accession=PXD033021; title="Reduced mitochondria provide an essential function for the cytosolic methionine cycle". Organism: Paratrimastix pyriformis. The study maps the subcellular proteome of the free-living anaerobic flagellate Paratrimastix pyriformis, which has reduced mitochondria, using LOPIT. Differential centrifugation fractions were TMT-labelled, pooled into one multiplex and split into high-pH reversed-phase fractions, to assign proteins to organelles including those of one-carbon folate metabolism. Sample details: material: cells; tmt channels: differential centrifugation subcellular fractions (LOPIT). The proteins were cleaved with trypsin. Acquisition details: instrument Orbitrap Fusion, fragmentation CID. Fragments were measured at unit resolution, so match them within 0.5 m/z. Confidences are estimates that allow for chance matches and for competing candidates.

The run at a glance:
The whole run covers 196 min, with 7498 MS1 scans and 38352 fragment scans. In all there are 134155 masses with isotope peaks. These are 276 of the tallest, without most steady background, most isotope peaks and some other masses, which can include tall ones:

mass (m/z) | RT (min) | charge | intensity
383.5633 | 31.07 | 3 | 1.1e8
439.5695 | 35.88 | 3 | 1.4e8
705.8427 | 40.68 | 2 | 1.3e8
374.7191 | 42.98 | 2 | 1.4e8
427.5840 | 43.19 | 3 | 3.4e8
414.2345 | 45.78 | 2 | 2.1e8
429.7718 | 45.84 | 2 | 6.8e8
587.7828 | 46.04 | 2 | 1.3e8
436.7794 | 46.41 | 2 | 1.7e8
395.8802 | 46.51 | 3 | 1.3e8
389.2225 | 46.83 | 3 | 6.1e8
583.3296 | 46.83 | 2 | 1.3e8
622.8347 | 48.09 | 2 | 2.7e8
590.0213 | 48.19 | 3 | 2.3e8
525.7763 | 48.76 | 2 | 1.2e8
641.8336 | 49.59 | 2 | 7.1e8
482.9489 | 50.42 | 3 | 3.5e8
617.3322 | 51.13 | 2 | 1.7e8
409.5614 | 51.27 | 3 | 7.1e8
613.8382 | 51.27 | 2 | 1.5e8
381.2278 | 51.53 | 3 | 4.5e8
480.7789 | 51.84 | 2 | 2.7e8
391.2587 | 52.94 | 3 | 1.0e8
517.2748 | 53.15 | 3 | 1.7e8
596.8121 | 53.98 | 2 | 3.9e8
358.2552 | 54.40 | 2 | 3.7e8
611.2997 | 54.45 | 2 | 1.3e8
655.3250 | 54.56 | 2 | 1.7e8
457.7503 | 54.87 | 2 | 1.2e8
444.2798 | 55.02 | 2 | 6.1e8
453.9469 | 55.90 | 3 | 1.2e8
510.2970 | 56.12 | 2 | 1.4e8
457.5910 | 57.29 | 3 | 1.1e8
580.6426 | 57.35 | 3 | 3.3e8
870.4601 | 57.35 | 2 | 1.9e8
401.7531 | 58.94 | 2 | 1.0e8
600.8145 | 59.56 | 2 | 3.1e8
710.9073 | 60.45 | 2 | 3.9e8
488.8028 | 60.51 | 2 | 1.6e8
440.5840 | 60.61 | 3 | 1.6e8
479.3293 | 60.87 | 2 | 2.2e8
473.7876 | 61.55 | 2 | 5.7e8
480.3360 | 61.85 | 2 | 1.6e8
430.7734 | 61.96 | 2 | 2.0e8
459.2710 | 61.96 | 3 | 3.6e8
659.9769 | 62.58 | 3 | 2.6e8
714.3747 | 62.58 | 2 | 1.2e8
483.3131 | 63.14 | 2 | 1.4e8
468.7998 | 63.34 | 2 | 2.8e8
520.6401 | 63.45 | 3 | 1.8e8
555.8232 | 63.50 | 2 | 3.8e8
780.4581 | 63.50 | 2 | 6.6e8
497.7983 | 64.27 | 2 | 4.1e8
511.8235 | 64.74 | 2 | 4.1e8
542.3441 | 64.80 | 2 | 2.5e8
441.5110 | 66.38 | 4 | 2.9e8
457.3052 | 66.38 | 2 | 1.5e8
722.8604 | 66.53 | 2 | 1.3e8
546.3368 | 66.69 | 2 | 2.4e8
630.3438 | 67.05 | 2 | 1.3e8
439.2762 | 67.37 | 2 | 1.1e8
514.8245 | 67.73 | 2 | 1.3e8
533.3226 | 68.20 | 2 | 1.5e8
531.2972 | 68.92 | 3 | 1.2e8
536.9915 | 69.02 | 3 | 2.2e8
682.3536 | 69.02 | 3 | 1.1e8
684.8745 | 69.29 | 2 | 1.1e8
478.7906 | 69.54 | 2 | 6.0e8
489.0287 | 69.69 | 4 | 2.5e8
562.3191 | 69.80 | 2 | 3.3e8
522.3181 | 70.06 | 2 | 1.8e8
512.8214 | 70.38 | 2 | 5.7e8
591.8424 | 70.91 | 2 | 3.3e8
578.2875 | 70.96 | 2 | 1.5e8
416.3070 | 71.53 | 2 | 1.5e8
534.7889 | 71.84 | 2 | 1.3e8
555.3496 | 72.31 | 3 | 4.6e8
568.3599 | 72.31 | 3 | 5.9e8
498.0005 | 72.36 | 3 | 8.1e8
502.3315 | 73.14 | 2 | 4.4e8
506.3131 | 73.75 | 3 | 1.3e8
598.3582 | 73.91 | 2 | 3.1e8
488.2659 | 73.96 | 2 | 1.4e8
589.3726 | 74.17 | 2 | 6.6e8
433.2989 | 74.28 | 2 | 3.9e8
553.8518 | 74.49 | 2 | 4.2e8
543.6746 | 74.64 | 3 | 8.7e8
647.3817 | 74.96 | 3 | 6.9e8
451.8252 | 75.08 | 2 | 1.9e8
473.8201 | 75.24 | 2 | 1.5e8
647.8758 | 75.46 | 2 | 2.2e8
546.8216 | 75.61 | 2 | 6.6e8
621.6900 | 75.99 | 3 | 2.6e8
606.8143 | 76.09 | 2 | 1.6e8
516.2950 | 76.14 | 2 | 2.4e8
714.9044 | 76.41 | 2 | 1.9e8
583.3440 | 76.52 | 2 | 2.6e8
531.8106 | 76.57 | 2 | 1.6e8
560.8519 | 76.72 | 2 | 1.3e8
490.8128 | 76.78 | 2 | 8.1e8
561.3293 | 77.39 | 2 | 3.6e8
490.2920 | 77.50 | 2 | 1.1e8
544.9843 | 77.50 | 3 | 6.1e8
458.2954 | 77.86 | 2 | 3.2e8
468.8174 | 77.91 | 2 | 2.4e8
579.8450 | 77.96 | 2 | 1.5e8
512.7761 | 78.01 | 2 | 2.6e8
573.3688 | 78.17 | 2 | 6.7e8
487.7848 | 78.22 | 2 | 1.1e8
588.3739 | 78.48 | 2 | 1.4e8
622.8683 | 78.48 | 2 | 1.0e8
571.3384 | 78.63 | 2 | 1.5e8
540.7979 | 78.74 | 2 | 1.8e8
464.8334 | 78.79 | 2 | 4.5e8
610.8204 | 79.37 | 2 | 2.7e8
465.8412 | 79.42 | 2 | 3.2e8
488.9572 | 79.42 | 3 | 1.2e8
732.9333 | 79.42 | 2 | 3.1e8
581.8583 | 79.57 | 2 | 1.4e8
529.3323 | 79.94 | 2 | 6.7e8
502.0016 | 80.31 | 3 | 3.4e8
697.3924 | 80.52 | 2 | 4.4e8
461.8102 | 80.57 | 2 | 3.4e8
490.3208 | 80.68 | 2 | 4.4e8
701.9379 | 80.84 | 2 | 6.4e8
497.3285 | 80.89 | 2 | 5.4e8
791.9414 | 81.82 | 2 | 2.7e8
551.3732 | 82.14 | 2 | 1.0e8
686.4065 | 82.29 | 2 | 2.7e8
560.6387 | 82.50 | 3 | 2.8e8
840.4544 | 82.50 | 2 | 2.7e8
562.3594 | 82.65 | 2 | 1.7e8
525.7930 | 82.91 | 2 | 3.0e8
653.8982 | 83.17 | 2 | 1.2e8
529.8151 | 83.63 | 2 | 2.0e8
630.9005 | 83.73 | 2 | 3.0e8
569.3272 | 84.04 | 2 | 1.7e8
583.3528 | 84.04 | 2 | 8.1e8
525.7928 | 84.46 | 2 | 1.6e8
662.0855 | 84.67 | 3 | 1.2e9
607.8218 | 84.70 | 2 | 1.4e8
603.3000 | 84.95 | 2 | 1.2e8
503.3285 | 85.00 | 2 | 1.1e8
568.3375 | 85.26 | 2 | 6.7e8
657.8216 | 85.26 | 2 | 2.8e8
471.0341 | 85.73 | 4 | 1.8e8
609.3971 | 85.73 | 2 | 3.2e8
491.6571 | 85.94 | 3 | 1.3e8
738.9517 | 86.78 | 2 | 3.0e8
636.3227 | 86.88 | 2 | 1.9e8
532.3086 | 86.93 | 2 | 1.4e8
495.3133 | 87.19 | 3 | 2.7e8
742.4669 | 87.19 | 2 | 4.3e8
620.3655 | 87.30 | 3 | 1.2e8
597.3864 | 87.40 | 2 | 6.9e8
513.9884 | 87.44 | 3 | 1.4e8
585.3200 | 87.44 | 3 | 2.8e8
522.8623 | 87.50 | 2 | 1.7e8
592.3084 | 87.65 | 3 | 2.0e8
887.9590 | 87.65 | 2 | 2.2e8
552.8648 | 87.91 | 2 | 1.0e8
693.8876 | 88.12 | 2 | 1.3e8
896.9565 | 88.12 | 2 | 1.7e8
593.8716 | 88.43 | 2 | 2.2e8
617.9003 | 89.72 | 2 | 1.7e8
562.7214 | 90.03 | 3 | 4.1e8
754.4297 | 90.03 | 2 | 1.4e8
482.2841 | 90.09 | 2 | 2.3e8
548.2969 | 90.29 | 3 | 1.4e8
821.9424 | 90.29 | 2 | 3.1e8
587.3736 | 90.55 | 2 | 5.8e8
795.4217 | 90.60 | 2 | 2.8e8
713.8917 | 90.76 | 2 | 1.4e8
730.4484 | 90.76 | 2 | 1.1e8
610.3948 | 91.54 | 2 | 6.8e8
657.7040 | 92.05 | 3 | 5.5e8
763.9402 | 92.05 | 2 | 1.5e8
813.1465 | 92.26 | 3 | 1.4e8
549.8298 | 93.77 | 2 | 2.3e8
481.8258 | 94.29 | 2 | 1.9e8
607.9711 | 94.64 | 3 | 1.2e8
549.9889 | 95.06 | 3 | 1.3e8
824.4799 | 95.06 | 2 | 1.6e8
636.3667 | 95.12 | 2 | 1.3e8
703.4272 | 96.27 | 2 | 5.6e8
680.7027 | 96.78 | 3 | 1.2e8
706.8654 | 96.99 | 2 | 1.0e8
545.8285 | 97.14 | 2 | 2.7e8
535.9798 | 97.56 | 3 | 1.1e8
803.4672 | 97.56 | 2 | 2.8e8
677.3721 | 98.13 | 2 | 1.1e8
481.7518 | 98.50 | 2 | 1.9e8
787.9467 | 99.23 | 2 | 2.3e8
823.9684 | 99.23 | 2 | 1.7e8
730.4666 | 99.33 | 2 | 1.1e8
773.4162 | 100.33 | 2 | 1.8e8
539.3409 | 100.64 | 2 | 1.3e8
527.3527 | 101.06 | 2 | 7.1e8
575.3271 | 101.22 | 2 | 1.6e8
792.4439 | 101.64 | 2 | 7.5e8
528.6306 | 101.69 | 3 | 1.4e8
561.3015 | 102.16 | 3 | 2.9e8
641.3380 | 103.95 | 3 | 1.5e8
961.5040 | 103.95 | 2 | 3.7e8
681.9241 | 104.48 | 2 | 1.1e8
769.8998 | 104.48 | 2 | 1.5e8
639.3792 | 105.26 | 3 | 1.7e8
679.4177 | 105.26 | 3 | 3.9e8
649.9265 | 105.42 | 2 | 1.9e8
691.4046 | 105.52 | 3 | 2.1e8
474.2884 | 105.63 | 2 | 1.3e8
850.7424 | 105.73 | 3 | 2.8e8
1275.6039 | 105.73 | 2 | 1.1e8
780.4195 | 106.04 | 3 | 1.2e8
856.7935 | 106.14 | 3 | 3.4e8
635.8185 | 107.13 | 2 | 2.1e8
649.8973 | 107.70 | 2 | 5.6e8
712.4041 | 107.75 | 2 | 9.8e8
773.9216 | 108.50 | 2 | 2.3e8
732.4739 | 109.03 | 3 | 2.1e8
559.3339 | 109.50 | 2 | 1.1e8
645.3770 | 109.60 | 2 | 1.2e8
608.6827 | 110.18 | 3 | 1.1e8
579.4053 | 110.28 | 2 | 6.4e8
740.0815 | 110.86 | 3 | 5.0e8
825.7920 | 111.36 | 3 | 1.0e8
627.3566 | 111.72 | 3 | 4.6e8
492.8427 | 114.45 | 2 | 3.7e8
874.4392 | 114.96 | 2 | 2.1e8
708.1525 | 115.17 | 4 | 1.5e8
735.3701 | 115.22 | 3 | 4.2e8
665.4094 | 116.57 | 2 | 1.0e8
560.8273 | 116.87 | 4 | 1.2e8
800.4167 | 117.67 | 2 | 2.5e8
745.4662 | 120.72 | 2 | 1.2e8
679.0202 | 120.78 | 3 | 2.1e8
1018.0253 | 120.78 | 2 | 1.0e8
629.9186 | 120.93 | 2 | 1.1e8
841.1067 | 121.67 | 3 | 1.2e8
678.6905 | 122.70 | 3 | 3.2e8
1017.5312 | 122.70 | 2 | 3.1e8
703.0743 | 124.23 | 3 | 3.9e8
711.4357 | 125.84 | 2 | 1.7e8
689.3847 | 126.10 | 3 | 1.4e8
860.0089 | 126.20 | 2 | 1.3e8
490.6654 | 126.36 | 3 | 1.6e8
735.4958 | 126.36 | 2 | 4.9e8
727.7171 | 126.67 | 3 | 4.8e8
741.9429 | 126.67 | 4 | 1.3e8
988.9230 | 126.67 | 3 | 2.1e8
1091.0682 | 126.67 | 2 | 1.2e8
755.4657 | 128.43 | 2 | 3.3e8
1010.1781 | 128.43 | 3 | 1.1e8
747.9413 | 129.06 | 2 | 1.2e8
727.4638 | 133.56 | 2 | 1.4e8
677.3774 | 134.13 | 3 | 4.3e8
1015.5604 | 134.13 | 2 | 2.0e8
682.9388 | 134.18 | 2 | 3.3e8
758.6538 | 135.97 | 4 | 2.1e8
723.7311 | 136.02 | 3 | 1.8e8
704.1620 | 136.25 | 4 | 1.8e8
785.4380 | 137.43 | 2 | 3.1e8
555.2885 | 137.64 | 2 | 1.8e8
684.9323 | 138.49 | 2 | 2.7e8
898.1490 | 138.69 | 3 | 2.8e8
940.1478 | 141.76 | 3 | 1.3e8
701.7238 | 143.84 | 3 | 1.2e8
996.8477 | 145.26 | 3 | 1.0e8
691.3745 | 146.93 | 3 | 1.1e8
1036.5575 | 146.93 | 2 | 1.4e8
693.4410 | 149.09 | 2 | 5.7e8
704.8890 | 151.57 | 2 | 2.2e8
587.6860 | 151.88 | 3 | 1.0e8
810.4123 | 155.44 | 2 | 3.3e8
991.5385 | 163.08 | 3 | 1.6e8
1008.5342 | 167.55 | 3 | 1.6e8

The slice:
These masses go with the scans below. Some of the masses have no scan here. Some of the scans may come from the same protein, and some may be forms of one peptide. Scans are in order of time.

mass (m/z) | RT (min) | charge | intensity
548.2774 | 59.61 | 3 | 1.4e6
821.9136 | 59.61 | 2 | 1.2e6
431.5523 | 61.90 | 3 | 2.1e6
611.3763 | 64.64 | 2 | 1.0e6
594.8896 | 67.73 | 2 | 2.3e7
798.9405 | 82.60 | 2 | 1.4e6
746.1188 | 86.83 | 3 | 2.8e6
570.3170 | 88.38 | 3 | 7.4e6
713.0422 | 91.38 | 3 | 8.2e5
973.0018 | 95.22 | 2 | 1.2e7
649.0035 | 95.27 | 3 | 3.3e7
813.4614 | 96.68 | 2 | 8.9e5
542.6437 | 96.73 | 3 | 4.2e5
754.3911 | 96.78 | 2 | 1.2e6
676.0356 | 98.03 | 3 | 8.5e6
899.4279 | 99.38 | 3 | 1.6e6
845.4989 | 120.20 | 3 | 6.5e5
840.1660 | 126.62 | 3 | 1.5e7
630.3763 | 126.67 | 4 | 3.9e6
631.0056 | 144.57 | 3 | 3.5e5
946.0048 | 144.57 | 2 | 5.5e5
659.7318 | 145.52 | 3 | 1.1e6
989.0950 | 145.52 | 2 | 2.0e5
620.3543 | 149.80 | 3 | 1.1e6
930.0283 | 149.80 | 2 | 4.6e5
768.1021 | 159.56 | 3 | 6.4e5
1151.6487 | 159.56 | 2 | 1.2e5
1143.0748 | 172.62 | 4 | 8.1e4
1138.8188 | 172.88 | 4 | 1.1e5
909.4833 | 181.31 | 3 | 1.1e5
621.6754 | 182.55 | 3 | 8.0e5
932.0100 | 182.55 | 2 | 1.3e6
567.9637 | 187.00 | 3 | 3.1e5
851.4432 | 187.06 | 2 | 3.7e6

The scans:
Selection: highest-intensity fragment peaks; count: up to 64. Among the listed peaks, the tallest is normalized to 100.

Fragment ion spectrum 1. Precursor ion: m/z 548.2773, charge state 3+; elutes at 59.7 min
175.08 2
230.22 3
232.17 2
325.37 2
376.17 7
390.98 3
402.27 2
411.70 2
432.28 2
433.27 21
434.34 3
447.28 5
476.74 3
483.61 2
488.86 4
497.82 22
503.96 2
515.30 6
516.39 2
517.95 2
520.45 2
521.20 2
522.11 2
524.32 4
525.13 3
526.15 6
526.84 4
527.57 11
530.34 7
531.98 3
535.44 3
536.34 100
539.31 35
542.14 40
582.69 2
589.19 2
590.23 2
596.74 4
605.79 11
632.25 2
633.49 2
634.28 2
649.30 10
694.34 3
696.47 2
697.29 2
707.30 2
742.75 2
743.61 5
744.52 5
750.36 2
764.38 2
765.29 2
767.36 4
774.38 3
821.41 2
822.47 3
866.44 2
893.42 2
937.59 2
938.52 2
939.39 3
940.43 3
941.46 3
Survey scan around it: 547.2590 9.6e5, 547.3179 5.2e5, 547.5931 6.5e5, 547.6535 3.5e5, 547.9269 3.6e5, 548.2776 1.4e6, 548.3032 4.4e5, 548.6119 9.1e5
Annotation: 542.14 -> prec-H2O^3, 539.31 -> b8-H2O^2, 497.82 -> b7^2, 433.27 -> y2, 649.30 -> y4, 530.34 -> y3-H2O, 515.30 -> b3, 447.28 -> b6^2, 822.47 -> b5, 434.34 -> y2 iso1, 893.42 -> b6, 750.36 -> y5, 516.39 -> b3 iso1, 821.41 -> y6
Peptide matches:
- [TMT6plex]-DAVC[Carbamidomethyl]M[Oxidation]ATTDGK[TMT6plex] - 99%
From: Nodal modulator 3 (PAPYR_3891, A0ABQ8UQM5)

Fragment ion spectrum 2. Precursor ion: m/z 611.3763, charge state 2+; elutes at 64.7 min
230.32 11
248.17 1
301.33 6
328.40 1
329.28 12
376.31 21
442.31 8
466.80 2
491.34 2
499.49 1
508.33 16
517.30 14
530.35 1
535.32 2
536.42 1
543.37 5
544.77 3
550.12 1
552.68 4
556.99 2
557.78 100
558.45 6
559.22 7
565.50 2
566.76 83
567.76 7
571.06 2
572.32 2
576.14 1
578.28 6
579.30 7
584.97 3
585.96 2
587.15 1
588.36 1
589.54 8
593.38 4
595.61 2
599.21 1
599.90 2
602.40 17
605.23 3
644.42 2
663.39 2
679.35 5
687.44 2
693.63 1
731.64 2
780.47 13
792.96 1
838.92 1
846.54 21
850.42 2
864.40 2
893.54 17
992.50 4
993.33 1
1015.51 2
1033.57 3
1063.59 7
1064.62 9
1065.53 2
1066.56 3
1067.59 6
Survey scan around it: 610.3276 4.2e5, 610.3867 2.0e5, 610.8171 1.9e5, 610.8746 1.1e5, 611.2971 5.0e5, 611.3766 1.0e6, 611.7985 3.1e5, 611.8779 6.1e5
Annotation: 846.54 -> b6, 376.31 -> y1, 602.40 -> prec-H2O^2, 893.54 -> y6, 780.47 -> y5, 329.28 -> b1, 442.31 -> b2, 301.33 -> a1, 578.28 -> y3, 543.37 -> b3, 679.35 -> y4, 644.42 -> b4, 491.34 -> y2
Peptide matches:
- [TMT6plex]-VITTSDK[TMT6plex] - 98%
From: Nodal modulator 3 (PAPYR_3891, A0ABQ8UQM5)

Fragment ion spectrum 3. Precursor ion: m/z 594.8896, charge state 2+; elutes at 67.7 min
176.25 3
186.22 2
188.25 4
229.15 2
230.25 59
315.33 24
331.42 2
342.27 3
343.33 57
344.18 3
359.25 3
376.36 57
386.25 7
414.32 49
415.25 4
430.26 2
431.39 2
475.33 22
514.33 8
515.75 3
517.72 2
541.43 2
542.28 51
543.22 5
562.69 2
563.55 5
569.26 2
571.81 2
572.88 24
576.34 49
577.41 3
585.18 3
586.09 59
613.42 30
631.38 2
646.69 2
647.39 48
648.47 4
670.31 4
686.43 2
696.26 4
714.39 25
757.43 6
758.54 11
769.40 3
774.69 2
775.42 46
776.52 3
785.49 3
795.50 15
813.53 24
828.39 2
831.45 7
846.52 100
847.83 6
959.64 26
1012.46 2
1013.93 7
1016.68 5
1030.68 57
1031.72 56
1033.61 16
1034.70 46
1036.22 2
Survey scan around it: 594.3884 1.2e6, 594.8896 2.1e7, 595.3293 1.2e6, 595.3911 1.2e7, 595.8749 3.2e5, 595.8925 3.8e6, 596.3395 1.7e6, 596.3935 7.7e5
Annotation: 846.52 -> y6, 586.09 -> prec-H2O^2, 376.36 -> y1, 343.33 -> b1, 542.28 -> b3, 414.32 -> b2, 576.34 -> y3, 647.39 -> y4, 775.42 -> y5, 613.42 -> b4, 714.39 -> b5, 315.33 -> a1 or y4-H2O^2, 813.53 -> b6, 475.33 -> y2, 795.50 -> b6-H2O, 758.54 -> y5-NH3, 514.33 -> a3, 386.25 -> a2, 757.43 -> y5-H2O, 543.22 -> b3 iso1, 415.25 -> b2 iso1, 648.47 -> y4 iso1, 785.49 -> a6, 776.52 -> y5 iso1, 577.41 -> y3 iso1, 359.25 -> y1-NH3
Peptide matches:
- [TMT6plex]-LAQATVK[TMT6plex] - 99%
From: Nodal modulator 3 (PAPYR_3891, A0ABQ8UQM5)

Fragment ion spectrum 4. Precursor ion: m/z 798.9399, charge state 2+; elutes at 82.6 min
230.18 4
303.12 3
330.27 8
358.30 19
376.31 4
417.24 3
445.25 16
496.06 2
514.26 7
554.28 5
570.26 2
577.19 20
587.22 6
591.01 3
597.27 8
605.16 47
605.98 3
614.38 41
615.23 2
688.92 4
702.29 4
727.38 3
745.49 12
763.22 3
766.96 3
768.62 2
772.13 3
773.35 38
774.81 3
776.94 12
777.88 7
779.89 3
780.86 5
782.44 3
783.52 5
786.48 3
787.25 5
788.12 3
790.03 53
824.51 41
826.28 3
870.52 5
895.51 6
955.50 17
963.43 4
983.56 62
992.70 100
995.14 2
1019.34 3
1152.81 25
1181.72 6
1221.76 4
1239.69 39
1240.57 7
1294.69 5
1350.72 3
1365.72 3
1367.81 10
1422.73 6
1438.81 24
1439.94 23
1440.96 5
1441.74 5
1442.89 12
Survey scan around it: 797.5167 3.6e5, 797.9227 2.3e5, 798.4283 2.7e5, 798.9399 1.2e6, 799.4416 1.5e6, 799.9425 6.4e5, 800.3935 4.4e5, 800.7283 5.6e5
Annotation: 992.70 -> y10, 983.56 -> b7, 790.03 -> prec-H2O^2, 605.16 -> b3, 824.51 -> y8, 614.38 -> y6, 1239.69 -> y12, 773.35 -> b5, 1152.81 -> y11, 577.19 -> a3 or y11^2, 358.30 -> b1, 955.50 -> a7, 445.25 -> b2, 745.49 -> a5, 330.27 -> a1, 597.27 -> y6-NH3, 1240.57 -> y12 iso1, 587.22 -> b3-H2O, 895.51 -> y9, 1181.72 -> b9, 1422.73 -> b12, 1294.69 -> b10, 870.52 -> b6, 702.29 -> b4, 1221.76 -> y12-H2O, 417.24 -> a2, 303.12 -> y3, 727.38 -> y7, 1365.72 -> b11, 605.98 -> b3 iso1, 615.23 -> y6 iso1
Peptide matches:
- [TMT6plex]-QSC[Carbamidomethyl]PAPIPTIAGR - 99%
From: Nodal modulator 3 (PAPYR_3891, A0ABQ8UQM5)

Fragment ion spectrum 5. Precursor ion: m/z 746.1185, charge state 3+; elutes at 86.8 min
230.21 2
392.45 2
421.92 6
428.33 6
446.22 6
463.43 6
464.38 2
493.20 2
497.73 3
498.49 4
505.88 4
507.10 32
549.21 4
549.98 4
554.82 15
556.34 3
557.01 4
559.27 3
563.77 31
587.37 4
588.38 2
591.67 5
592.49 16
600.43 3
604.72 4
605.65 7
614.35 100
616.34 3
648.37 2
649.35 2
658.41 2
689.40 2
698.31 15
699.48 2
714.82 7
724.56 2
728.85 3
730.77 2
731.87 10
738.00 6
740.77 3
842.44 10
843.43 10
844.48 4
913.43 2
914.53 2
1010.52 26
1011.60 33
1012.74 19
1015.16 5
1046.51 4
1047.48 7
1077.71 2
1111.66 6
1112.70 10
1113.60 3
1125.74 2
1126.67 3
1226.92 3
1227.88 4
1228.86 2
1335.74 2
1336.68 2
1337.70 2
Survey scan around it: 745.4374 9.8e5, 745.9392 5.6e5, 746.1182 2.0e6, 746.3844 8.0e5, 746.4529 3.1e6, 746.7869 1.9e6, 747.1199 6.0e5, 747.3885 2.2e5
Annotation: 614.35 -> b8^2, 507.10 -> b6^2, 563.77 -> b7^2, 1010.52 -> y10, 698.31 -> b10^2, 842.44 -> y8, 1111.66 -> y11, 421.92 -> y8^2, 463.43 -> b5^2, 505.88 -> y10^2, 587.37 -> b1, 1226.92 -> b8, 559.27 -> y5, 556.34 -> y11^2, 392.45 -> b3^2, 1125.74 -> b7, 658.41 -> y6, 913.43 -> y9
Peptide matches:
- [TMT6plex]-K[TMT6plex]PVAASITPAPSVSVTPR - 99%
From: GntP family permease (PAPYR_10016, A0ABQ8U6Y8)

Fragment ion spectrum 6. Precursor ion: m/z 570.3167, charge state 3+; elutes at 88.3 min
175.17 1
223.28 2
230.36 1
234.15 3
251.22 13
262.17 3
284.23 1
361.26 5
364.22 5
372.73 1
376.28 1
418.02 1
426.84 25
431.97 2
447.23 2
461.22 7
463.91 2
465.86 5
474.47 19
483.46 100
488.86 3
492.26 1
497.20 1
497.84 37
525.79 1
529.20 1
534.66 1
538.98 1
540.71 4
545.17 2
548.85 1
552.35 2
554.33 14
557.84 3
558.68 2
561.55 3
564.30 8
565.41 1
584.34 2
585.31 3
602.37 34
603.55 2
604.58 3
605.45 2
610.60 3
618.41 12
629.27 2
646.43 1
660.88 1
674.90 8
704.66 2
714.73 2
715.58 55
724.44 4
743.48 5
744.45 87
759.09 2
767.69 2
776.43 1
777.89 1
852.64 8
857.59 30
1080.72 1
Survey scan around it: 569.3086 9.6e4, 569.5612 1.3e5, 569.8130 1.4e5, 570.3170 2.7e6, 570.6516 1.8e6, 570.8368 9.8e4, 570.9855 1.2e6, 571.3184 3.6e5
Annotation: 483.46 -> y8^2, 744.45 -> b5, 715.58 -> y6, 497.84 -> b7^2, 602.37 -> y5, 857.59 -> b6, 426.84 -> y7^2, 474.47 -> y4, 554.33 -> b8^2, 618.41 -> b9^2, 852.64 -> y7, 564.30 -> prec-H2O^3, 674.90 -> b10^2, 461.22 -> b2, 724.44 -> b11^2, 488.86 -> b7-H2O^2, 262.17 -> y2, 603.55 -> y5 iso1, 759.09 -> b12-H2O^2
Peptide matches:
- [TMT6plex]-AC[Carbamidomethyl]PADLHLQLVSR - 99%
From: Nodal modulator 3 (PAPYR_3891, A0ABQ8UQM5)

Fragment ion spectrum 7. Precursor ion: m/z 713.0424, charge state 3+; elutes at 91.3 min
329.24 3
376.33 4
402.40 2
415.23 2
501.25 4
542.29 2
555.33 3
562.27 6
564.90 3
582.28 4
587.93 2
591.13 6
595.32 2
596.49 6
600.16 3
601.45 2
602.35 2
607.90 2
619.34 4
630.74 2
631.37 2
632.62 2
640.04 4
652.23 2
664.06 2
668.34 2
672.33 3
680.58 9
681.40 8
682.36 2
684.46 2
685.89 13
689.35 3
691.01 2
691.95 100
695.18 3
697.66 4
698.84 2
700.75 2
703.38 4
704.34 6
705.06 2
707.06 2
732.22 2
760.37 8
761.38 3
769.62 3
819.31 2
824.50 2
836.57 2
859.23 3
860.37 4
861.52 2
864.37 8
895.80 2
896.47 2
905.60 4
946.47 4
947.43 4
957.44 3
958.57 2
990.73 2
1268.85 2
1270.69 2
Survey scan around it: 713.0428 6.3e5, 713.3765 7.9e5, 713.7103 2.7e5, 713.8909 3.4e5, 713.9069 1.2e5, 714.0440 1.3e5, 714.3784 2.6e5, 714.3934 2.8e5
Annotation: 680.58 -> b11-H2O^2, 760.37 -> y7, 596.49 -> b9^2, 946.47 -> y9, 640.04 -> b10^2, 703.38 -> y14^2, 501.25 -> y5, 761.38 -> y7 iso1, 957.44 -> b7, 329.24 -> y3, 769.62 -> b12^2, 689.35 -> b11^2, 958.57 -> b7 iso1, 542.29 -> y10^2
Peptide matches:
- [TMT6plex]-EIM[Oxidation]LPAGPHSVC[Carbamidomethyl]VTAPGR - 99%
From: Nodal modulator 3 (PAPYR_3891, A0ABQ8UQM5)

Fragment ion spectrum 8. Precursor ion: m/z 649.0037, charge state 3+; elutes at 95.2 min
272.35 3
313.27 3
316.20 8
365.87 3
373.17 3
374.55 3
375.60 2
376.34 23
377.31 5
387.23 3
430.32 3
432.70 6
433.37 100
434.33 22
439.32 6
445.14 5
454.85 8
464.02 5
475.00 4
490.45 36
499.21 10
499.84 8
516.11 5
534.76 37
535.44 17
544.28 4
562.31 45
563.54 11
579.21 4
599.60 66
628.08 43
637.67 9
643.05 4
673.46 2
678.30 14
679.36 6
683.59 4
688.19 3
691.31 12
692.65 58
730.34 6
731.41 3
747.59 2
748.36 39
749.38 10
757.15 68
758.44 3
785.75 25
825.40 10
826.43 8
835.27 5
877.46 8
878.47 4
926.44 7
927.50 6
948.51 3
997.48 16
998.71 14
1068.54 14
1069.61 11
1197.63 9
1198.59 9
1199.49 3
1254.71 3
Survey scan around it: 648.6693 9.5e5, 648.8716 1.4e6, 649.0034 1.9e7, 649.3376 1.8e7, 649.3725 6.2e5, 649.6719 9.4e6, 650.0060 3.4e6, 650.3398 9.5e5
Annotation: 433.37 -> y2, 757.15 -> b12^2, 599.60 -> b9^2, 692.65 -> b11^2, 562.31 -> y3, 628.08 -> b10^2, 748.36 -> y5, 534.76 -> b8^2, 490.45 -> b7-H2O^2, 376.34 -> y1, 434.33 -> y2 iso1, 997.48 -> b7, 678.30 -> b4, 1068.54 -> b8, 691.31 -> y4, 1069.61 -> b8 iso1, 499.21 -> b7^2, 825.40 -> b5, 749.38 -> y5 iso1, 1197.63 -> b9, 877.46 -> y6, 926.44 -> b6, 679.36 -> b4 iso1, 730.34 -> y5-H2O, 439.32 -> y6^2, 377.31 -> y1 iso1, 579.21 -> b3, 878.47 -> y6 iso1, 544.28 -> y3-H2O, 948.51 -> y7, 1254.71 -> b10
Peptide matches:
- [TMT6plex]-EGYVFTAAEGEEGK[TMT6plex] - 99%
From: Nodal modulator 3 (PAPYR_3891, A0ABQ8UQM5)

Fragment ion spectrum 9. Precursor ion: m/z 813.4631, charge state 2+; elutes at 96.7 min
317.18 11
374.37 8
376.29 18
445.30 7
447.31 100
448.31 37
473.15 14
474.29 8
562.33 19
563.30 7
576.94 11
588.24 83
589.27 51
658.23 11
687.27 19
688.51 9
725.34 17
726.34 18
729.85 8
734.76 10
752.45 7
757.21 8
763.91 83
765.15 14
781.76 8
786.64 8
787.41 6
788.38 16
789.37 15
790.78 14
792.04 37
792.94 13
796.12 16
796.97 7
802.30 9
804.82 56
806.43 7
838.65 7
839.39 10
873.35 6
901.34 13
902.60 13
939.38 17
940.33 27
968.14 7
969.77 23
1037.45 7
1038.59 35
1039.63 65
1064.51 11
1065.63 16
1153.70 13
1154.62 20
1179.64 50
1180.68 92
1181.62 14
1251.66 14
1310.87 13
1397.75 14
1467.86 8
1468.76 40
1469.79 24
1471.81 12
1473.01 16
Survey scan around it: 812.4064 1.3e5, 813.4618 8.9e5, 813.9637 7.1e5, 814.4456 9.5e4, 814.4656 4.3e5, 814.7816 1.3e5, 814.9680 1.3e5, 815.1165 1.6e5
Annotation: 447.31 -> y2, 588.24 -> b4, 804.82 -> prec-H2O^2, 1179.64 -> b9, 448.31 -> y2 iso1, 1038.59 -> y7, 687.27 -> b5, 562.33 -> y3, 376.29 -> y1, 939.38 -> y6, 725.34 -> y4, 788.38 -> b6, 473.15 -> b3, 901.34 -> b7, 1153.70 -> y8, 1064.51 -> b8, 317.18 -> b1, 838.65 -> y5, 563.30 -> y3 iso1, 445.30 -> a3
Peptide matches:
- [TMT6plex]-SGVDVTLYDAK[TMT6plex] - 99%
From: Nodal modulator 3 (PAPYR_3891, A0ABQ8UQM5)

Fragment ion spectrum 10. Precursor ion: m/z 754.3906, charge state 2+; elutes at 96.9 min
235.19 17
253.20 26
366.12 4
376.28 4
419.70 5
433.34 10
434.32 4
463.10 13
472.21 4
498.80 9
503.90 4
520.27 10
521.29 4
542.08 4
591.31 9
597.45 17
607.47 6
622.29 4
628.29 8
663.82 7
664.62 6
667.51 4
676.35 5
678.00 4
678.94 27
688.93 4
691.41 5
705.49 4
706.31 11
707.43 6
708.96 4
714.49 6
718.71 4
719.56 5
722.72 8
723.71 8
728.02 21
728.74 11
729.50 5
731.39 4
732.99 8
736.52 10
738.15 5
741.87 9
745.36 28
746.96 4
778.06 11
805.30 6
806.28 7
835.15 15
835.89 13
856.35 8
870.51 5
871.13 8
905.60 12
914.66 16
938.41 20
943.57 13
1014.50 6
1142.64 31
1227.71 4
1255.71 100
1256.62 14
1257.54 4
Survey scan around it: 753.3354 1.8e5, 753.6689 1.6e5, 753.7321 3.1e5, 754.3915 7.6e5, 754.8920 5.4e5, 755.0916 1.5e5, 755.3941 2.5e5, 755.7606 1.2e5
Annotation: 1255.71 -> b10, 1142.64 -> b9, 745.36 -> prec-H2O^2, 253.20 -> y2, 235.19 -> y2-H2O, 1256.62 -> b10 iso1, 943.57 -> b7, 856.35 -> b6, 1014.50 -> b8, 691.41 -> b5-H2O, 622.29 -> b4, 366.12 -> y3, 1227.71 -> a10
Peptide matches:
- [TMT6plex]-TGAYSFSAQLPH - 99%
From: Nodal modulator 3 (PAPYR_3891, A0ABQ8UQM5)

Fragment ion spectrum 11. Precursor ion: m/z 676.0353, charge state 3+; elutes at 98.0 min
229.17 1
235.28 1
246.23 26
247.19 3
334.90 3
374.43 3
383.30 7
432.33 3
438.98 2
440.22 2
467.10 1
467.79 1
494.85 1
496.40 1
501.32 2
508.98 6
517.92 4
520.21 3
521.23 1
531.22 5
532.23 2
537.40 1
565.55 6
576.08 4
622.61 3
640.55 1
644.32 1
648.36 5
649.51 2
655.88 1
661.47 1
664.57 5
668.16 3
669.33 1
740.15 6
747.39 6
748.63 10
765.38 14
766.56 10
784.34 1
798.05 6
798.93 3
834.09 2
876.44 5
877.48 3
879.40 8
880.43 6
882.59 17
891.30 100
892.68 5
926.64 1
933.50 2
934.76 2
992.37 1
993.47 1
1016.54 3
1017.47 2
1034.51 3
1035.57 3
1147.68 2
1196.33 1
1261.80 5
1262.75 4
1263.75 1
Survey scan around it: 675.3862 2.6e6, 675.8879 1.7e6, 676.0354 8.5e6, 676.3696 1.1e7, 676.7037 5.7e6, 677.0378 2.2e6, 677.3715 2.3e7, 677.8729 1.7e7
Annotation: 891.30 -> b15^2, 246.23 -> y2, 765.38 -> y7, 748.63 -> b12^2, 879.40 -> y8, 383.30 -> y7^2, 798.05 -> b13^2, 880.43 -> y8 iso1, 876.44 -> b6, 648.36 -> b4, 1261.80 -> b10, 531.22 -> y5, 517.92 -> b8^2, 1262.75 -> b10 iso1, 1016.54 -> b8-H2O, 1034.51 -> b8, 432.33 -> y4, 1035.57 -> b8 iso1, 877.48 -> b6 iso1, 933.50 -> b7, 1017.47 -> b8-H2O iso1, 649.51 -> b4 iso1, 532.23 -> y5 iso1
Peptide matches:
- [TMT6plex]-TGLFVEGTLNPHVADAR - 99%
From: Nodal modulator 3 (PAPYR_3891, A0ABQ8UQM5)

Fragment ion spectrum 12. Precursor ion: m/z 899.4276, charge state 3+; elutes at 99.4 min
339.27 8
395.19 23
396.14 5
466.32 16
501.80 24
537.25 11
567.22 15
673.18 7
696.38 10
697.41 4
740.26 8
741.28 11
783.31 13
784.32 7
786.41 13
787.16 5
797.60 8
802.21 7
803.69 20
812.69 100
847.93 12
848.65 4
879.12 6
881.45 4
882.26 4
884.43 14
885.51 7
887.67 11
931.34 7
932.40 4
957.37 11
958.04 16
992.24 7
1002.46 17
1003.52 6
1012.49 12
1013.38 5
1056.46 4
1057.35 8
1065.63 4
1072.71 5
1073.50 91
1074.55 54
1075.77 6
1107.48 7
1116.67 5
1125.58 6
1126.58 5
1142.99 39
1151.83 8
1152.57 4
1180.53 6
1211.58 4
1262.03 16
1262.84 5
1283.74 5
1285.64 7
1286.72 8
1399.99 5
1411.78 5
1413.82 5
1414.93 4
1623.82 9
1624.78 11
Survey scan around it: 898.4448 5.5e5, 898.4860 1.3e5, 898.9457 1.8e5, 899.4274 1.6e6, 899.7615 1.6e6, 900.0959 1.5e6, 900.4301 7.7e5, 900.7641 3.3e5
Annotation: 812.69 -> y14^2, 1073.50 -> b9, 1074.55 -> b9 iso1, 1142.99 -> b20-H2O^2 or b20-NH3^2, 501.80 -> b8^2, 395.19 -> y3, 1002.46 -> b8, 1262.03 -> b22^2, 466.32 -> y4, 567.22 -> y5, 884.43 -> y8, 786.41 -> b13^2, 783.31 -> y7, 1012.49 -> y9, 847.93 -> y15^2, 1624.78 -> y14 iso1, 957.37 -> b16^2, 537.25 -> b9^2, 696.38 -> y6, 1623.82 -> y14, 885.51 -> y8 iso1, 1285.64 -> y11, 931.34 -> b7, 1125.58 -> y10, 1283.74 -> b11, 1126.58 -> y10 iso1, 1411.78 -> b12, 1013.38 -> y9 iso1, 396.14 -> y3 iso1, 932.40 -> b7 iso1, 1065.63 -> b18^2, 1152.57 -> b10-H2O
Peptide matches:
- [TMT6plex]-AADADEEAAPLQC[Carbamidomethyl]IQTSETAGYR - 99%
From: Nodal modulator 3 (PAPYR_3891, A0ABQ8UQM5)

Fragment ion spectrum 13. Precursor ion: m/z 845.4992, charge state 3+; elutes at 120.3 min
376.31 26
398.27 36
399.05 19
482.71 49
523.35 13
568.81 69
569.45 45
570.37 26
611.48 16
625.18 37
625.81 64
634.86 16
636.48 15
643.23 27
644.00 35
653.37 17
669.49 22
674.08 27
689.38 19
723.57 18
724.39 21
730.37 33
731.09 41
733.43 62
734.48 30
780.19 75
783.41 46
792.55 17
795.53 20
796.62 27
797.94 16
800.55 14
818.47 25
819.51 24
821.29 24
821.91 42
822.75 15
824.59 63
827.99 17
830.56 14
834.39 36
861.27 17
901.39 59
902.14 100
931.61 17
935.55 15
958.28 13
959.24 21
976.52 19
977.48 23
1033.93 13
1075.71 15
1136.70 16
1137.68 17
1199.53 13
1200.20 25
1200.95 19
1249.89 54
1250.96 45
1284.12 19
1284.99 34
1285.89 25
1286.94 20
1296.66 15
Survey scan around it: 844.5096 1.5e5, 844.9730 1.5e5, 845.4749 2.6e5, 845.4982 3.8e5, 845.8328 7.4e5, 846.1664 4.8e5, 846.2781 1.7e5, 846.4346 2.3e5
Annotation: 780.19 -> b13^2, 568.81 -> b9^2, 625.81 -> b10^2, 733.43 -> y4, 901.39 -> b15^2, 1249.89 -> b10, 482.71 -> b7^2, 1250.96 -> b10 iso1, 730.37 -> b12^2, 734.48 -> y4 iso1, 674.08 -> b11^2, 376.31 -> y1, 977.48 -> y16^2, 976.52 -> y6, 1136.70 -> b9, 636.48 -> y3, 1075.71 -> y7, 830.56 -> y5-NH3, 523.35 -> y2
Peptide matches:
- [TMT6plex]-VRPVPVSGDIPLVENPLM[Oxidation]K[TMT6plex] - 99%
From: GntP family permease (PAPYR_10016, A0ABQ8U6Y8)

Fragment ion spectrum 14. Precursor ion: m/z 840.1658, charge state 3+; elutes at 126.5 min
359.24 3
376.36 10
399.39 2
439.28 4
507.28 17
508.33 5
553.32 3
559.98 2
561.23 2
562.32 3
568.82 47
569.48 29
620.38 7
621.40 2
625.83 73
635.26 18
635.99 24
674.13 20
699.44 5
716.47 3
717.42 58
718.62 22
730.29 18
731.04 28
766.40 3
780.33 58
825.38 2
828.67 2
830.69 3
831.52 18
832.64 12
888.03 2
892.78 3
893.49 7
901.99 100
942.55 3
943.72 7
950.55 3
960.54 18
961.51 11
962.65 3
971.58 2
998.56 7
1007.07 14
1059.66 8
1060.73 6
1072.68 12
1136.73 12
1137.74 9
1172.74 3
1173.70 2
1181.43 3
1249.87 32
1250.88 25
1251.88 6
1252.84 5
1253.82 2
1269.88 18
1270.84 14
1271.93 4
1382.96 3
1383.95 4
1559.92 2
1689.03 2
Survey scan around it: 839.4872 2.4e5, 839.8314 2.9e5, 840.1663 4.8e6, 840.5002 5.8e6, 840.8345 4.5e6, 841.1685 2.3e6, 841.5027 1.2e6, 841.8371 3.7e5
Compared with scan 13, this peptide measures about 16.00 Da lighter. Shared peaks include that scan's b9, b9^2, b10, b10^2, b11^2, b12^2, b13^2 and y1. Shifted by that mass: that scan's y2 to 507.28, y3 to 620.38, y4 to 717.42, y6 to 960.54, y7 to 1059.66.
Annotation: 901.99 -> b15^2, 625.83 -> b10^2, 780.33 -> b13^2, 717.42 -> y4, 568.82 -> b9^2, 1249.87 -> b10, 1250.88 -> b10 iso1, 674.13 -> b11^2, 960.54 -> y6, 1269.88 -> y9, 730.29 -> b12^2, 831.52 -> y5, 635.26 -> y9^2, 507.28 -> y2, 1007.07 -> b17^2, 1270.84 -> y9 iso1, 832.64 -> y5 iso1, 1136.73 -> b9, 961.51 -> y6 iso1, 376.36 -> y1, 1137.74 -> b9 iso1, 1059.66 -> y7, 620.38 -> y3, 1060.73 -> y7 iso1, 699.44 -> y4-H2O, 508.33 -> y2 iso1, 439.28 -> b6^2, 1382.96 -> y10, 1172.74 -> y8, 942.55 -> y6-H2O, 1173.70 -> y8 iso1, 559.98 -> b9-H2O^2, 621.40 -> y3 iso1
Peptide matches:
- [TMT6plex]-VRPVPVSGDIPLVENPLMK[TMT6plex] - 99%
From: GntP family permease (PAPYR_10016, A0ABQ8U6Y8)

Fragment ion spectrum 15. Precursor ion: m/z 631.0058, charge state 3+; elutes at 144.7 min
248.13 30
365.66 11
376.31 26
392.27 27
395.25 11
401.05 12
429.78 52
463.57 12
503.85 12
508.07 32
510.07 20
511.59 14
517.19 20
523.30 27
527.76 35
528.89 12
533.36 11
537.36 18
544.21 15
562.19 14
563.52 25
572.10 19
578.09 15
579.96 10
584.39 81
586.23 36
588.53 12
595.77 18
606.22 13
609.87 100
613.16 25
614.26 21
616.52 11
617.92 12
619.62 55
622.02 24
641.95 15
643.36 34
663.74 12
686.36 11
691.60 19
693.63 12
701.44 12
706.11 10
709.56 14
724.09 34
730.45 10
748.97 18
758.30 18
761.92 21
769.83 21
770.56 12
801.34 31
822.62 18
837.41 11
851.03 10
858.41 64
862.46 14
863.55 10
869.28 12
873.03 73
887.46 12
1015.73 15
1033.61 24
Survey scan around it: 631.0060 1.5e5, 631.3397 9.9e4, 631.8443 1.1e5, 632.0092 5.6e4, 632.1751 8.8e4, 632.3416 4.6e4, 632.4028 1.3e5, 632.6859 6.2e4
Annotation: 584.39 -> b10^2, 873.03 -> b15^2, 858.41 -> b7, 527.76 -> b9^2, 643.36 -> b4, 724.09 -> y6, 801.34 -> b6, 248.13 -> y2, 1033.61 -> y9, 510.07 -> y4, 691.60 -> b12^2, 748.97 -> b13^2, 822.62 -> b14^2, 641.95 -> b11^2, 544.21 -> b3, 837.41 -> y7, 395.25 -> y3, 730.45 -> b5
Peptide matches:
- [TMT6plex]-SVQVSAGPVLDVDFTQ - 99%
From: Nodal modulator 3 (PAPYR_3891, A0ABQ8UQM5)

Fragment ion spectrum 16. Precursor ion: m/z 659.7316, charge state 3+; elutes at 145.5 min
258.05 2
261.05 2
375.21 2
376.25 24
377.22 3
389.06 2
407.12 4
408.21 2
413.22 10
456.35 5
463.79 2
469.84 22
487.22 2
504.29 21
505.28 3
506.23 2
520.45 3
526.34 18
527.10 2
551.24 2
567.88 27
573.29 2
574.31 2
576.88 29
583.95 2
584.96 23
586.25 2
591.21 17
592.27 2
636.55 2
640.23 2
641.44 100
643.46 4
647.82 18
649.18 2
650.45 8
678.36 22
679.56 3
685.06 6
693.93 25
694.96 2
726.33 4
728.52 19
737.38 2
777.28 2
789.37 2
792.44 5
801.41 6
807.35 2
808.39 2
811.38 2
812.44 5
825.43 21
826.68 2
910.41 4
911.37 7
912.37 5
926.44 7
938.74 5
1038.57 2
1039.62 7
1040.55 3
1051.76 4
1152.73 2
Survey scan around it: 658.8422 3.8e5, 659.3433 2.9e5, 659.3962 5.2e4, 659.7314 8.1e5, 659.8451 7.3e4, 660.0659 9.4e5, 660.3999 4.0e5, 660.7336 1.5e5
Annotation: 641.44 -> b11-H2O^2, 576.88 -> y8^2 or b10^2, 567.88 -> b10-H2O^2 or y8-H2O^2, 693.93 -> b12^2, 376.25 -> y1, 469.84 -> b8^2, 678.36 -> y4, 504.29 -> y2, 825.43 -> y5 or b7, 728.52 -> b13-H2O^2, 526.34 -> b9^2, 591.21 -> y3, 413.22 -> b7^2 or y5^2, 650.45 -> b11^2, 1039.62 -> y7, 926.44 -> y6, 685.06 -> b12-H2O^2, 801.41 -> b14^2, 792.44 -> b14-H2O^2, 1051.76 -> b9, 726.33 -> b6, 520.45 -> y7^2, 1040.55 -> y7 iso1, 377.22 -> y1 iso1, 505.28 -> y2 iso1, 574.31 -> y3-NH3, 592.27 -> y3 iso1
Peptide matches:
- [TMT6plex]-GTPLAGVLLTFSSQK[TMT6plex] - 99%
From: Nodal modulator 3 (PAPYR_3891, A0ABQ8UQM5)

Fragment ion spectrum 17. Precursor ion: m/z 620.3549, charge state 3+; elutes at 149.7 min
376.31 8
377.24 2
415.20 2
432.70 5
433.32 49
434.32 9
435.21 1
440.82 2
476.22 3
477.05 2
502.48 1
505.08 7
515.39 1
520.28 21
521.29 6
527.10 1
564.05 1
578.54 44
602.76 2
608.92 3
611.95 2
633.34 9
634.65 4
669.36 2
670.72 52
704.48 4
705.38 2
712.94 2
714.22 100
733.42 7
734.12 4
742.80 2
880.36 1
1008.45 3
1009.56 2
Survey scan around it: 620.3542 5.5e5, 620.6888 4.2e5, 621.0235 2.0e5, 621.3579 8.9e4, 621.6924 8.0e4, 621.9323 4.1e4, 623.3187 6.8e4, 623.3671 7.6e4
Annotation: 714.22 -> b12^2, 670.72 -> b11^2, 433.32 -> y2, 578.54 -> b9^2, 520.28 -> y3, 633.34 -> y4, 434.32 -> y2 iso1, 376.31 -> y1, 505.08 -> b8^2, 733.42 -> b5, 521.29 -> y3 iso1, 704.48 -> y5, 476.22 -> b7^2, 1008.45 -> b8, 1009.56 -> b8 iso1, 377.24 -> y1 iso1, 705.38 -> y5 iso1
Peptide matches:
- [TMT6plex]-DVAFAFAGFAISGK[TMT6plex] - 99%
From: Nodal modulator 3 (PAPYR_3891, A0ABQ8UQM5)

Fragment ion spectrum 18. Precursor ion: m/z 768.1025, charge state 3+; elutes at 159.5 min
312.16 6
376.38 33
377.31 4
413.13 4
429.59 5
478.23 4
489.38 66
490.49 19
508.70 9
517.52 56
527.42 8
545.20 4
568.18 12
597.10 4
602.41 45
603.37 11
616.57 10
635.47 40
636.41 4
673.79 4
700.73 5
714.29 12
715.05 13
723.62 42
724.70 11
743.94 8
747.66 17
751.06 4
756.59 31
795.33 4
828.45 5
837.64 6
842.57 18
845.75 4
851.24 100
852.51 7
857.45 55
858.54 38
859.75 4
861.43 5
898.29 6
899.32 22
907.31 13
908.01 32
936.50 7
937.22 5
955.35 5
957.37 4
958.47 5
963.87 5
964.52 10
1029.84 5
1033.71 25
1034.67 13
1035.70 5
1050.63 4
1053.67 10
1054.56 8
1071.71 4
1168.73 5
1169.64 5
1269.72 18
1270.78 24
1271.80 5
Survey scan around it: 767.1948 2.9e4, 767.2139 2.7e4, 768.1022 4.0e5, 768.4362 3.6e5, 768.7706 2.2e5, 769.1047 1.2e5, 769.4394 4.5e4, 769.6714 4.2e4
Annotation: 851.24 -> b13^2, 489.38 -> y2, 517.52 -> y7^2, 857.45 -> b5, 602.41 -> y3, 723.62 -> y11^2, 635.47 -> b9^2, 858.54 -> b5 iso1, 376.38 -> y1, 1033.71 -> y7, 490.49 -> y2 iso1, 1269.72 -> b9, 747.66 -> y4-H2O, 907.31 -> b14^2, 1034.67 -> y7 iso1, 568.18 -> y8^2, 603.37 -> y3 iso1, 616.57 -> y9-H2O^2, 1053.67 -> b7, 527.42 -> b7^2, 1054.56 -> b7 iso1, 1168.73 -> b8, 377.31 -> y1 iso1
Peptide matches:
- [TMT6plex]-GYFFLPVDTPGNYILK[TMT6plex] - 99%
From: Nodal modulator 3 (PAPYR_3891, A0ABQ8UQM5)

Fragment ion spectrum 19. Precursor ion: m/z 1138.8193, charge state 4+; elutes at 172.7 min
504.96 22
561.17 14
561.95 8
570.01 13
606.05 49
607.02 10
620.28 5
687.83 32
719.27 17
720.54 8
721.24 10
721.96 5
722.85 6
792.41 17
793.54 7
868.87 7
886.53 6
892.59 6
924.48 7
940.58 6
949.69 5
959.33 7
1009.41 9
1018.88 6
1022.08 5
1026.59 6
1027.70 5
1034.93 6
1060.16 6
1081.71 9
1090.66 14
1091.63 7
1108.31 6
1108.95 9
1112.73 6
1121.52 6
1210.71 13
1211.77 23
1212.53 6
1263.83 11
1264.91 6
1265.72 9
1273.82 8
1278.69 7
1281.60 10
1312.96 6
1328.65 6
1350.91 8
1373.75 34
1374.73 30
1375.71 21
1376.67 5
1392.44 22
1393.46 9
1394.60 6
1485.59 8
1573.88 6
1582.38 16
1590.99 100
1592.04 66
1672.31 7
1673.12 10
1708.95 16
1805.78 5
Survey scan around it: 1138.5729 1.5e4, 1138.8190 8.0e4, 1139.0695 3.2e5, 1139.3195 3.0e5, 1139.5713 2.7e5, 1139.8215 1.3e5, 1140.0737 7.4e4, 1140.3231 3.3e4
Annotation: 606.05 -> b10^2, 1373.75 -> b11, 687.83 -> b11^2, 1374.73 -> b11 iso1, 719.27 -> b5, 792.41 -> y5, 1210.71 -> b10, 1263.83 -> y9 or y21^2, 721.24 -> y4, 793.54 -> y5 iso1, 1121.52 -> b9-H2O, 1026.59 -> b8, 620.28 -> y3
Peptide matches:
- [TMT6plex]-VAFTAYGSLAYPNGEPASDVVMALYQGSSLQDEVATDEK[TMT6plex] - 90%
From: Nodal modulator 3 (PAPYR_3891, A0ABQ8UQM5)

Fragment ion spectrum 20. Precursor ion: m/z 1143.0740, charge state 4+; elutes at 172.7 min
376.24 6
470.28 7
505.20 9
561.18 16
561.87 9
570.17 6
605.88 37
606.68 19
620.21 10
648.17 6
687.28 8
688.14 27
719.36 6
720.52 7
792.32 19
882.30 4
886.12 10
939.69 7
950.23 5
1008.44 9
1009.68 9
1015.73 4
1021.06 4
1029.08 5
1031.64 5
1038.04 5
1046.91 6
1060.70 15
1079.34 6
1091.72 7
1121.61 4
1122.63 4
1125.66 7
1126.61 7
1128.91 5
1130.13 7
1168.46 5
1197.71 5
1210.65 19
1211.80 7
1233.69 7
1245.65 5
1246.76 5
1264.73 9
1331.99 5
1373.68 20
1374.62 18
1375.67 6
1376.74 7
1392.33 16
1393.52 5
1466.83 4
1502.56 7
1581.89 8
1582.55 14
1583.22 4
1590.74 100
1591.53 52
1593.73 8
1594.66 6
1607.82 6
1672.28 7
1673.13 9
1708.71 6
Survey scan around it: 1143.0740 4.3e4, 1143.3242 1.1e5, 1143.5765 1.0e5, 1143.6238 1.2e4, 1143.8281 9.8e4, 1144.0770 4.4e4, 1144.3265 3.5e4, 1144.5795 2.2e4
Annotation: 1590.74 -> y13-NH3, 605.88 -> b10^2, 1373.68 -> b11, 1210.65 -> b10, 792.32 -> y5, 1374.62 -> b11 iso1, 620.21 -> y3, 886.12 -> b15^2, 1008.44 -> b8-H2O, 505.20 -> y2, 687.28 -> b11^2, 1376.74 -> y10, 1211.80 -> b10 iso1, 719.36 -> b5, 376.24 -> y1, 648.17 -> b4, 1607.82 -> y13, 1121.61 -> b9-H2O, 882.30 -> b6
Peptide matches:
- [TMT6plex]-VAFTAYGSLAYPNGEPASDVVM[Oxidation]ALYQGSSLQDEVATDEK[TMT6plex] at M+1 - 75%
- [TMT6plex]-VAFTAYGSLAYPN[Deamidated]GEPASDVVM[Oxidation]ALYQGSSLQDEVATDEK[TMT6plex] - 10%
From: Nodal modulator 3 (PAPYR_3891, A0ABQ8UQM5)

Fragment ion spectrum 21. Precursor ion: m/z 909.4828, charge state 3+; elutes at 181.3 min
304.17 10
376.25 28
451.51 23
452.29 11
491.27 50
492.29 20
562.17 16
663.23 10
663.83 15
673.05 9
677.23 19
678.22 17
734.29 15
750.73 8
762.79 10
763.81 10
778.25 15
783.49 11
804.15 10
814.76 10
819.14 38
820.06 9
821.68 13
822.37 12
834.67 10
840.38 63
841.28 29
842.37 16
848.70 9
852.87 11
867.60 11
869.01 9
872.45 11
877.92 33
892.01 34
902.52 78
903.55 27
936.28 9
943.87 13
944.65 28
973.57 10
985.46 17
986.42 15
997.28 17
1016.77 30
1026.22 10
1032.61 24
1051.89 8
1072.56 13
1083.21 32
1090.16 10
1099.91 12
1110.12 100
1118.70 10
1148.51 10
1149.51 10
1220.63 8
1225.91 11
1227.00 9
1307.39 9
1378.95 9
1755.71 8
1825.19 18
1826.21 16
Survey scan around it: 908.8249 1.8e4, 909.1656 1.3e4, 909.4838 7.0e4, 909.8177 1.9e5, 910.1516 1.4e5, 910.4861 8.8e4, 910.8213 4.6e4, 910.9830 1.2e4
Annotation: 902.52 -> y7, 840.38 -> b7, 491.27 -> y2, 819.14 -> b15-H2O^2, 877.92 -> b16^2, 1083.21 -> b21^2, 1016.77 -> y18-H2O^2, 841.28 -> b7 iso1, 376.25 -> y1, 903.55 -> y7 iso1, 1032.61 -> b20^2, 492.29 -> y2 iso1, 677.23 -> b6, 997.28 -> b19^2, 562.17 -> y3, 734.29 -> y5, 1072.56 -> y9, 943.87 -> y17^2, 822.37 -> b7-H2O, 1118.70 -> b22^2, 304.17 -> b3, 973.57 -> y8, 663.23 -> y4, 1090.16 -> y19-H2O^2, 1220.63 -> b11
Peptide matches:
- DMGLLFYPPSVSFSLVAPAATADK[TMT6plex] - 99%
From: Nodal modulator 3 (PAPYR_3891, A0ABQ8UQM5)

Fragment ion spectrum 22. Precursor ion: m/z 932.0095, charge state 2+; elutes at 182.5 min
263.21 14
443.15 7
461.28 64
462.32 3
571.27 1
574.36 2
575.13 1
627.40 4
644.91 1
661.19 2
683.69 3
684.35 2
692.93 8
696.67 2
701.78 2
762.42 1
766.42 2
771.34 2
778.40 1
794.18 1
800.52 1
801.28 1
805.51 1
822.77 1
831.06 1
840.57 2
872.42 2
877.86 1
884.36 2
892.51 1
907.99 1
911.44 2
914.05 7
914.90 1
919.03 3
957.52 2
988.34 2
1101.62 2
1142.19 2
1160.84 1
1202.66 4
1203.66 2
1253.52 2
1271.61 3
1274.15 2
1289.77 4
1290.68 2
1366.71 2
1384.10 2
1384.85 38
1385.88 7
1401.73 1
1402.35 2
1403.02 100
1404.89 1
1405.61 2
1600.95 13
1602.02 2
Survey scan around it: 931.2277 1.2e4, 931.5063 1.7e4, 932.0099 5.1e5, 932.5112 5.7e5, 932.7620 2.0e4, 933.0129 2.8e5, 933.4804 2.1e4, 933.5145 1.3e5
Annotation: 1403.02 -> b11, 461.28 -> y4, 1384.85 -> b11-H2O, 263.21 -> y2, 1600.95 -> b13, 443.15 -> y4-H2O, 1385.88 -> b11-H2O iso1, 1202.66 -> b9, 1289.77 -> b10, 462.32 -> y4 iso1, 1271.61 -> b10-H2O, 957.52 -> b6, 1602.02 -> b13 iso1, 1101.62 -> b8, 574.36 -> y5, 1203.66 -> b9 iso1, 1290.68 -> b10 iso1
Peptide matches:
- [TMT6plex]-IVELSWGSTSIPTPF - 99%
From: Nodal modulator 3 (PAPYR_3891, A0ABQ8UQM5)

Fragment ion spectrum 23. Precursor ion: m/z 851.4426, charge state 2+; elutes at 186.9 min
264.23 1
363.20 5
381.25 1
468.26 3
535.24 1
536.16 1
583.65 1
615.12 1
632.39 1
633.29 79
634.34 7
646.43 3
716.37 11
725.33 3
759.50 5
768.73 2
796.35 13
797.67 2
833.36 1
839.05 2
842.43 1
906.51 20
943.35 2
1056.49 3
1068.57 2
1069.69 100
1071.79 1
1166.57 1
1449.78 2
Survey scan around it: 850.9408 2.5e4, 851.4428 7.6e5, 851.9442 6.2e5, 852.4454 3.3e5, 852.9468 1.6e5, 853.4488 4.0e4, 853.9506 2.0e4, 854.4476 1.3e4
Annotation: 1069.69 -> b7, 633.29 -> y6, 906.51 -> b6, 796.35 -> y7, 634.34 -> y6 iso1, 759.50 -> b5, 646.43 -> b4, 1056.49 -> y9, 943.35 -> y8, 1449.78 -> b11, 536.16 -> y5, 1166.57 -> b8
Peptide matches:
- [TMT6plex]-DMGLLFYPPSVSF - 99%
From: Nodal modulator 3 (PAPYR_3891, A0ABQ8UQM5)

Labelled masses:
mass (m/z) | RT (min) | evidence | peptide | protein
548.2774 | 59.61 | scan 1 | [TMT6plex]-DAVC[Carbamidomethyl]M[Oxidation]ATTDGK[TMT6plex] | Nodal modulator 3 (A0ABQ8UQM5)
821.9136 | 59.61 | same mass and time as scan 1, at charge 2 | [TMT6plex]-DAVC[Carbamidomethyl]M[Oxidation]ATTDGK[TMT6plex] | Nodal modulator 3 (A0ABQ8UQM5)
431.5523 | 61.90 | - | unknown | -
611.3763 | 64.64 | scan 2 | [TMT6plex]-VITTSDK[TMT6plex] | Nodal modulator 3 (A0ABQ8UQM5)
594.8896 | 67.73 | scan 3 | [TMT6plex]-LAQATVK[TMT6plex] | Nodal modulator 3 (A0ABQ8UQM5)
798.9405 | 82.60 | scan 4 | [TMT6plex]-QSC[Carbamidomethyl]PAPIPTIAGR | Nodal modulator 3 (A0ABQ8UQM5)
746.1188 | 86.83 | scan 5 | [TMT6plex]-K[TMT6plex]PVAASITPAPSVSVTPR | GntP family permease (A0ABQ8U6Y8)
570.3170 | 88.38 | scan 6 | [TMT6plex]-AC[Carbamidomethyl]PADLHLQLVSR | Nodal modulator 3 (A0ABQ8UQM5)
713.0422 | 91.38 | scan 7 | [TMT6plex]-EIM[Oxidation]LPAGPHSVC[Carbamidomethyl]VTAPGR | Nodal modulator 3 (A0ABQ8UQM5)
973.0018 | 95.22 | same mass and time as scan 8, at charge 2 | [TMT6plex]-EGYVFTAAEGEEGK[TMT6plex] | Nodal modulator 3 (A0ABQ8UQM5)
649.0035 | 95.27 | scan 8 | [TMT6plex]-EGYVFTAAEGEEGK[TMT6plex] | Nodal modulator 3 (A0ABQ8UQM5)
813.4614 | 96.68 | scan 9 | [TMT6plex]-SGVDVTLYDAK[TMT6plex] | Nodal modulator 3 (A0ABQ8UQM5)
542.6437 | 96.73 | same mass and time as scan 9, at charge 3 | [TMT6plex]-SGVDVTLYDAK[TMT6plex] | Nodal modulator 3 (A0ABQ8UQM5)
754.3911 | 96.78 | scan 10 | [TMT6plex]-TGAYSFSAQLPH | Nodal modulator 3 (A0ABQ8UQM5)
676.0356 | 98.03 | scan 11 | [TMT6plex]-TGLFVEGTLNPHVADAR | Nodal modulator 3 (A0ABQ8UQM5)
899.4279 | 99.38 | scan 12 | [TMT6plex]-AADADEEAAPLQC[Carbamidomethyl]IQTSETAGYR | Nodal modulator 3 (A0ABQ8UQM5)
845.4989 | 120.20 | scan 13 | [TMT6plex]-VRPVPVSGDIPLVENPLM[Oxidation]K[TMT6plex] | GntP family permease (A0ABQ8U6Y8)
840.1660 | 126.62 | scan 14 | [TMT6plex]-VRPVPVSGDIPLVENPLMK[TMT6plex] | GntP family permease (A0ABQ8U6Y8)
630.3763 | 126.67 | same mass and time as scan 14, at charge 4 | [TMT6plex]-VRPVPVSGDIPLVENPLMK[TMT6plex] | GntP family permease (A0ABQ8U6Y8)
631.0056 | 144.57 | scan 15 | [TMT6plex]-SVQVSAGPVLDVDFTQ | Nodal modulator 3 (A0ABQ8UQM5)
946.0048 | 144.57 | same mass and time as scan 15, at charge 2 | [TMT6plex]-SVQVSAGPVLDVDFTQ | Nodal modulator 3 (A0ABQ8UQM5)
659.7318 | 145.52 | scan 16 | [TMT6plex]-GTPLAGVLLTFSSQK[TMT6plex] | Nodal modulator 3 (A0ABQ8UQM5)
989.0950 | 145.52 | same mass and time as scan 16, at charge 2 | [TMT6plex]-GTPLAGVLLTFSSQK[TMT6plex] | Nodal modulator 3 (A0ABQ8UQM5)
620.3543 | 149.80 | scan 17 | [TMT6plex]-DVAFAFAGFAISGK[TMT6plex] | Nodal modulator 3 (A0ABQ8UQM5)
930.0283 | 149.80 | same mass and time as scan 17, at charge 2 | [TMT6plex]-DVAFAFAGFAISGK[TMT6plex] | Nodal modulator 3 (A0ABQ8UQM5)
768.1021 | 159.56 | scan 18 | [TMT6plex]-GYFFLPVDTPGNYILK[TMT6plex] | Nodal modulator 3 (A0ABQ8UQM5)
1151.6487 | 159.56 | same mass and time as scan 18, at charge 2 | [TMT6plex]-GYFFLPVDTPGNYILK[TMT6plex] | Nodal modulator 3 (A0ABQ8UQM5)
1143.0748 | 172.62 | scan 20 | [TMT6plex]-VAFTAYGSLAYPNGEPASDVVM[Oxidation]ALYQGSSLQDEVATDEK[TMT6plex] at M+1 (uncertain) | Nodal modulator 3 (A0ABQ8UQM5)
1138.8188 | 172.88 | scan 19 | [TMT6plex]-VAFTAYGSLAYPNGEPASDVVMALYQGSSLQDEVATDEK[TMT6plex] | Nodal modulator 3 (A0ABQ8UQM5)
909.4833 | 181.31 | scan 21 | DMGLLFYPPSVSFSLVAPAATADK[TMT6plex] | Nodal modulator 3 (A0ABQ8UQM5)
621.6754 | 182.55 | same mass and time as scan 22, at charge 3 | [TMT6plex]-IVELSWGSTSIPTPF | Nodal modulator 3 (A0ABQ8UQM5)
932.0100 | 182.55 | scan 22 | [TMT6plex]-IVELSWGSTSIPTPF | Nodal modulator 3 (A0ABQ8UQM5)
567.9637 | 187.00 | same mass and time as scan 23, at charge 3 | [TMT6plex]-DMGLLFYPPSVSF | Nodal modulator 3 (A0ABQ8UQM5)
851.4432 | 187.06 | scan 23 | [TMT6plex]-DMGLLFYPPSVSF | Nodal modulator 3 (A0ABQ8UQM5)

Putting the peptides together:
- Scans 1, 2, 3, 4, 6, 7, 8, 9, 10, 11, 12, 15, 16, 17, 18, 19, 20, 21, 22 and 23: 19 peptides of Nodal modulator 3 (PAPYR_3891, A0ABQ8UQM5). These scans cover residues 77-92, 119-132, 143-153, 196-210, 257-267, 344-350, 361-372, 465-480, 494-506, 588-605, 715-768, 773-795, 812-825, 834-840, 846-860 and 919-957 of its 1213 residues.
- Scans 5, 13 and 14: 2 peptides of GntP family permease (PAPYR_10016, A0ABQ8U6Y8). These scans cover residues 215-251 of its 515 residues.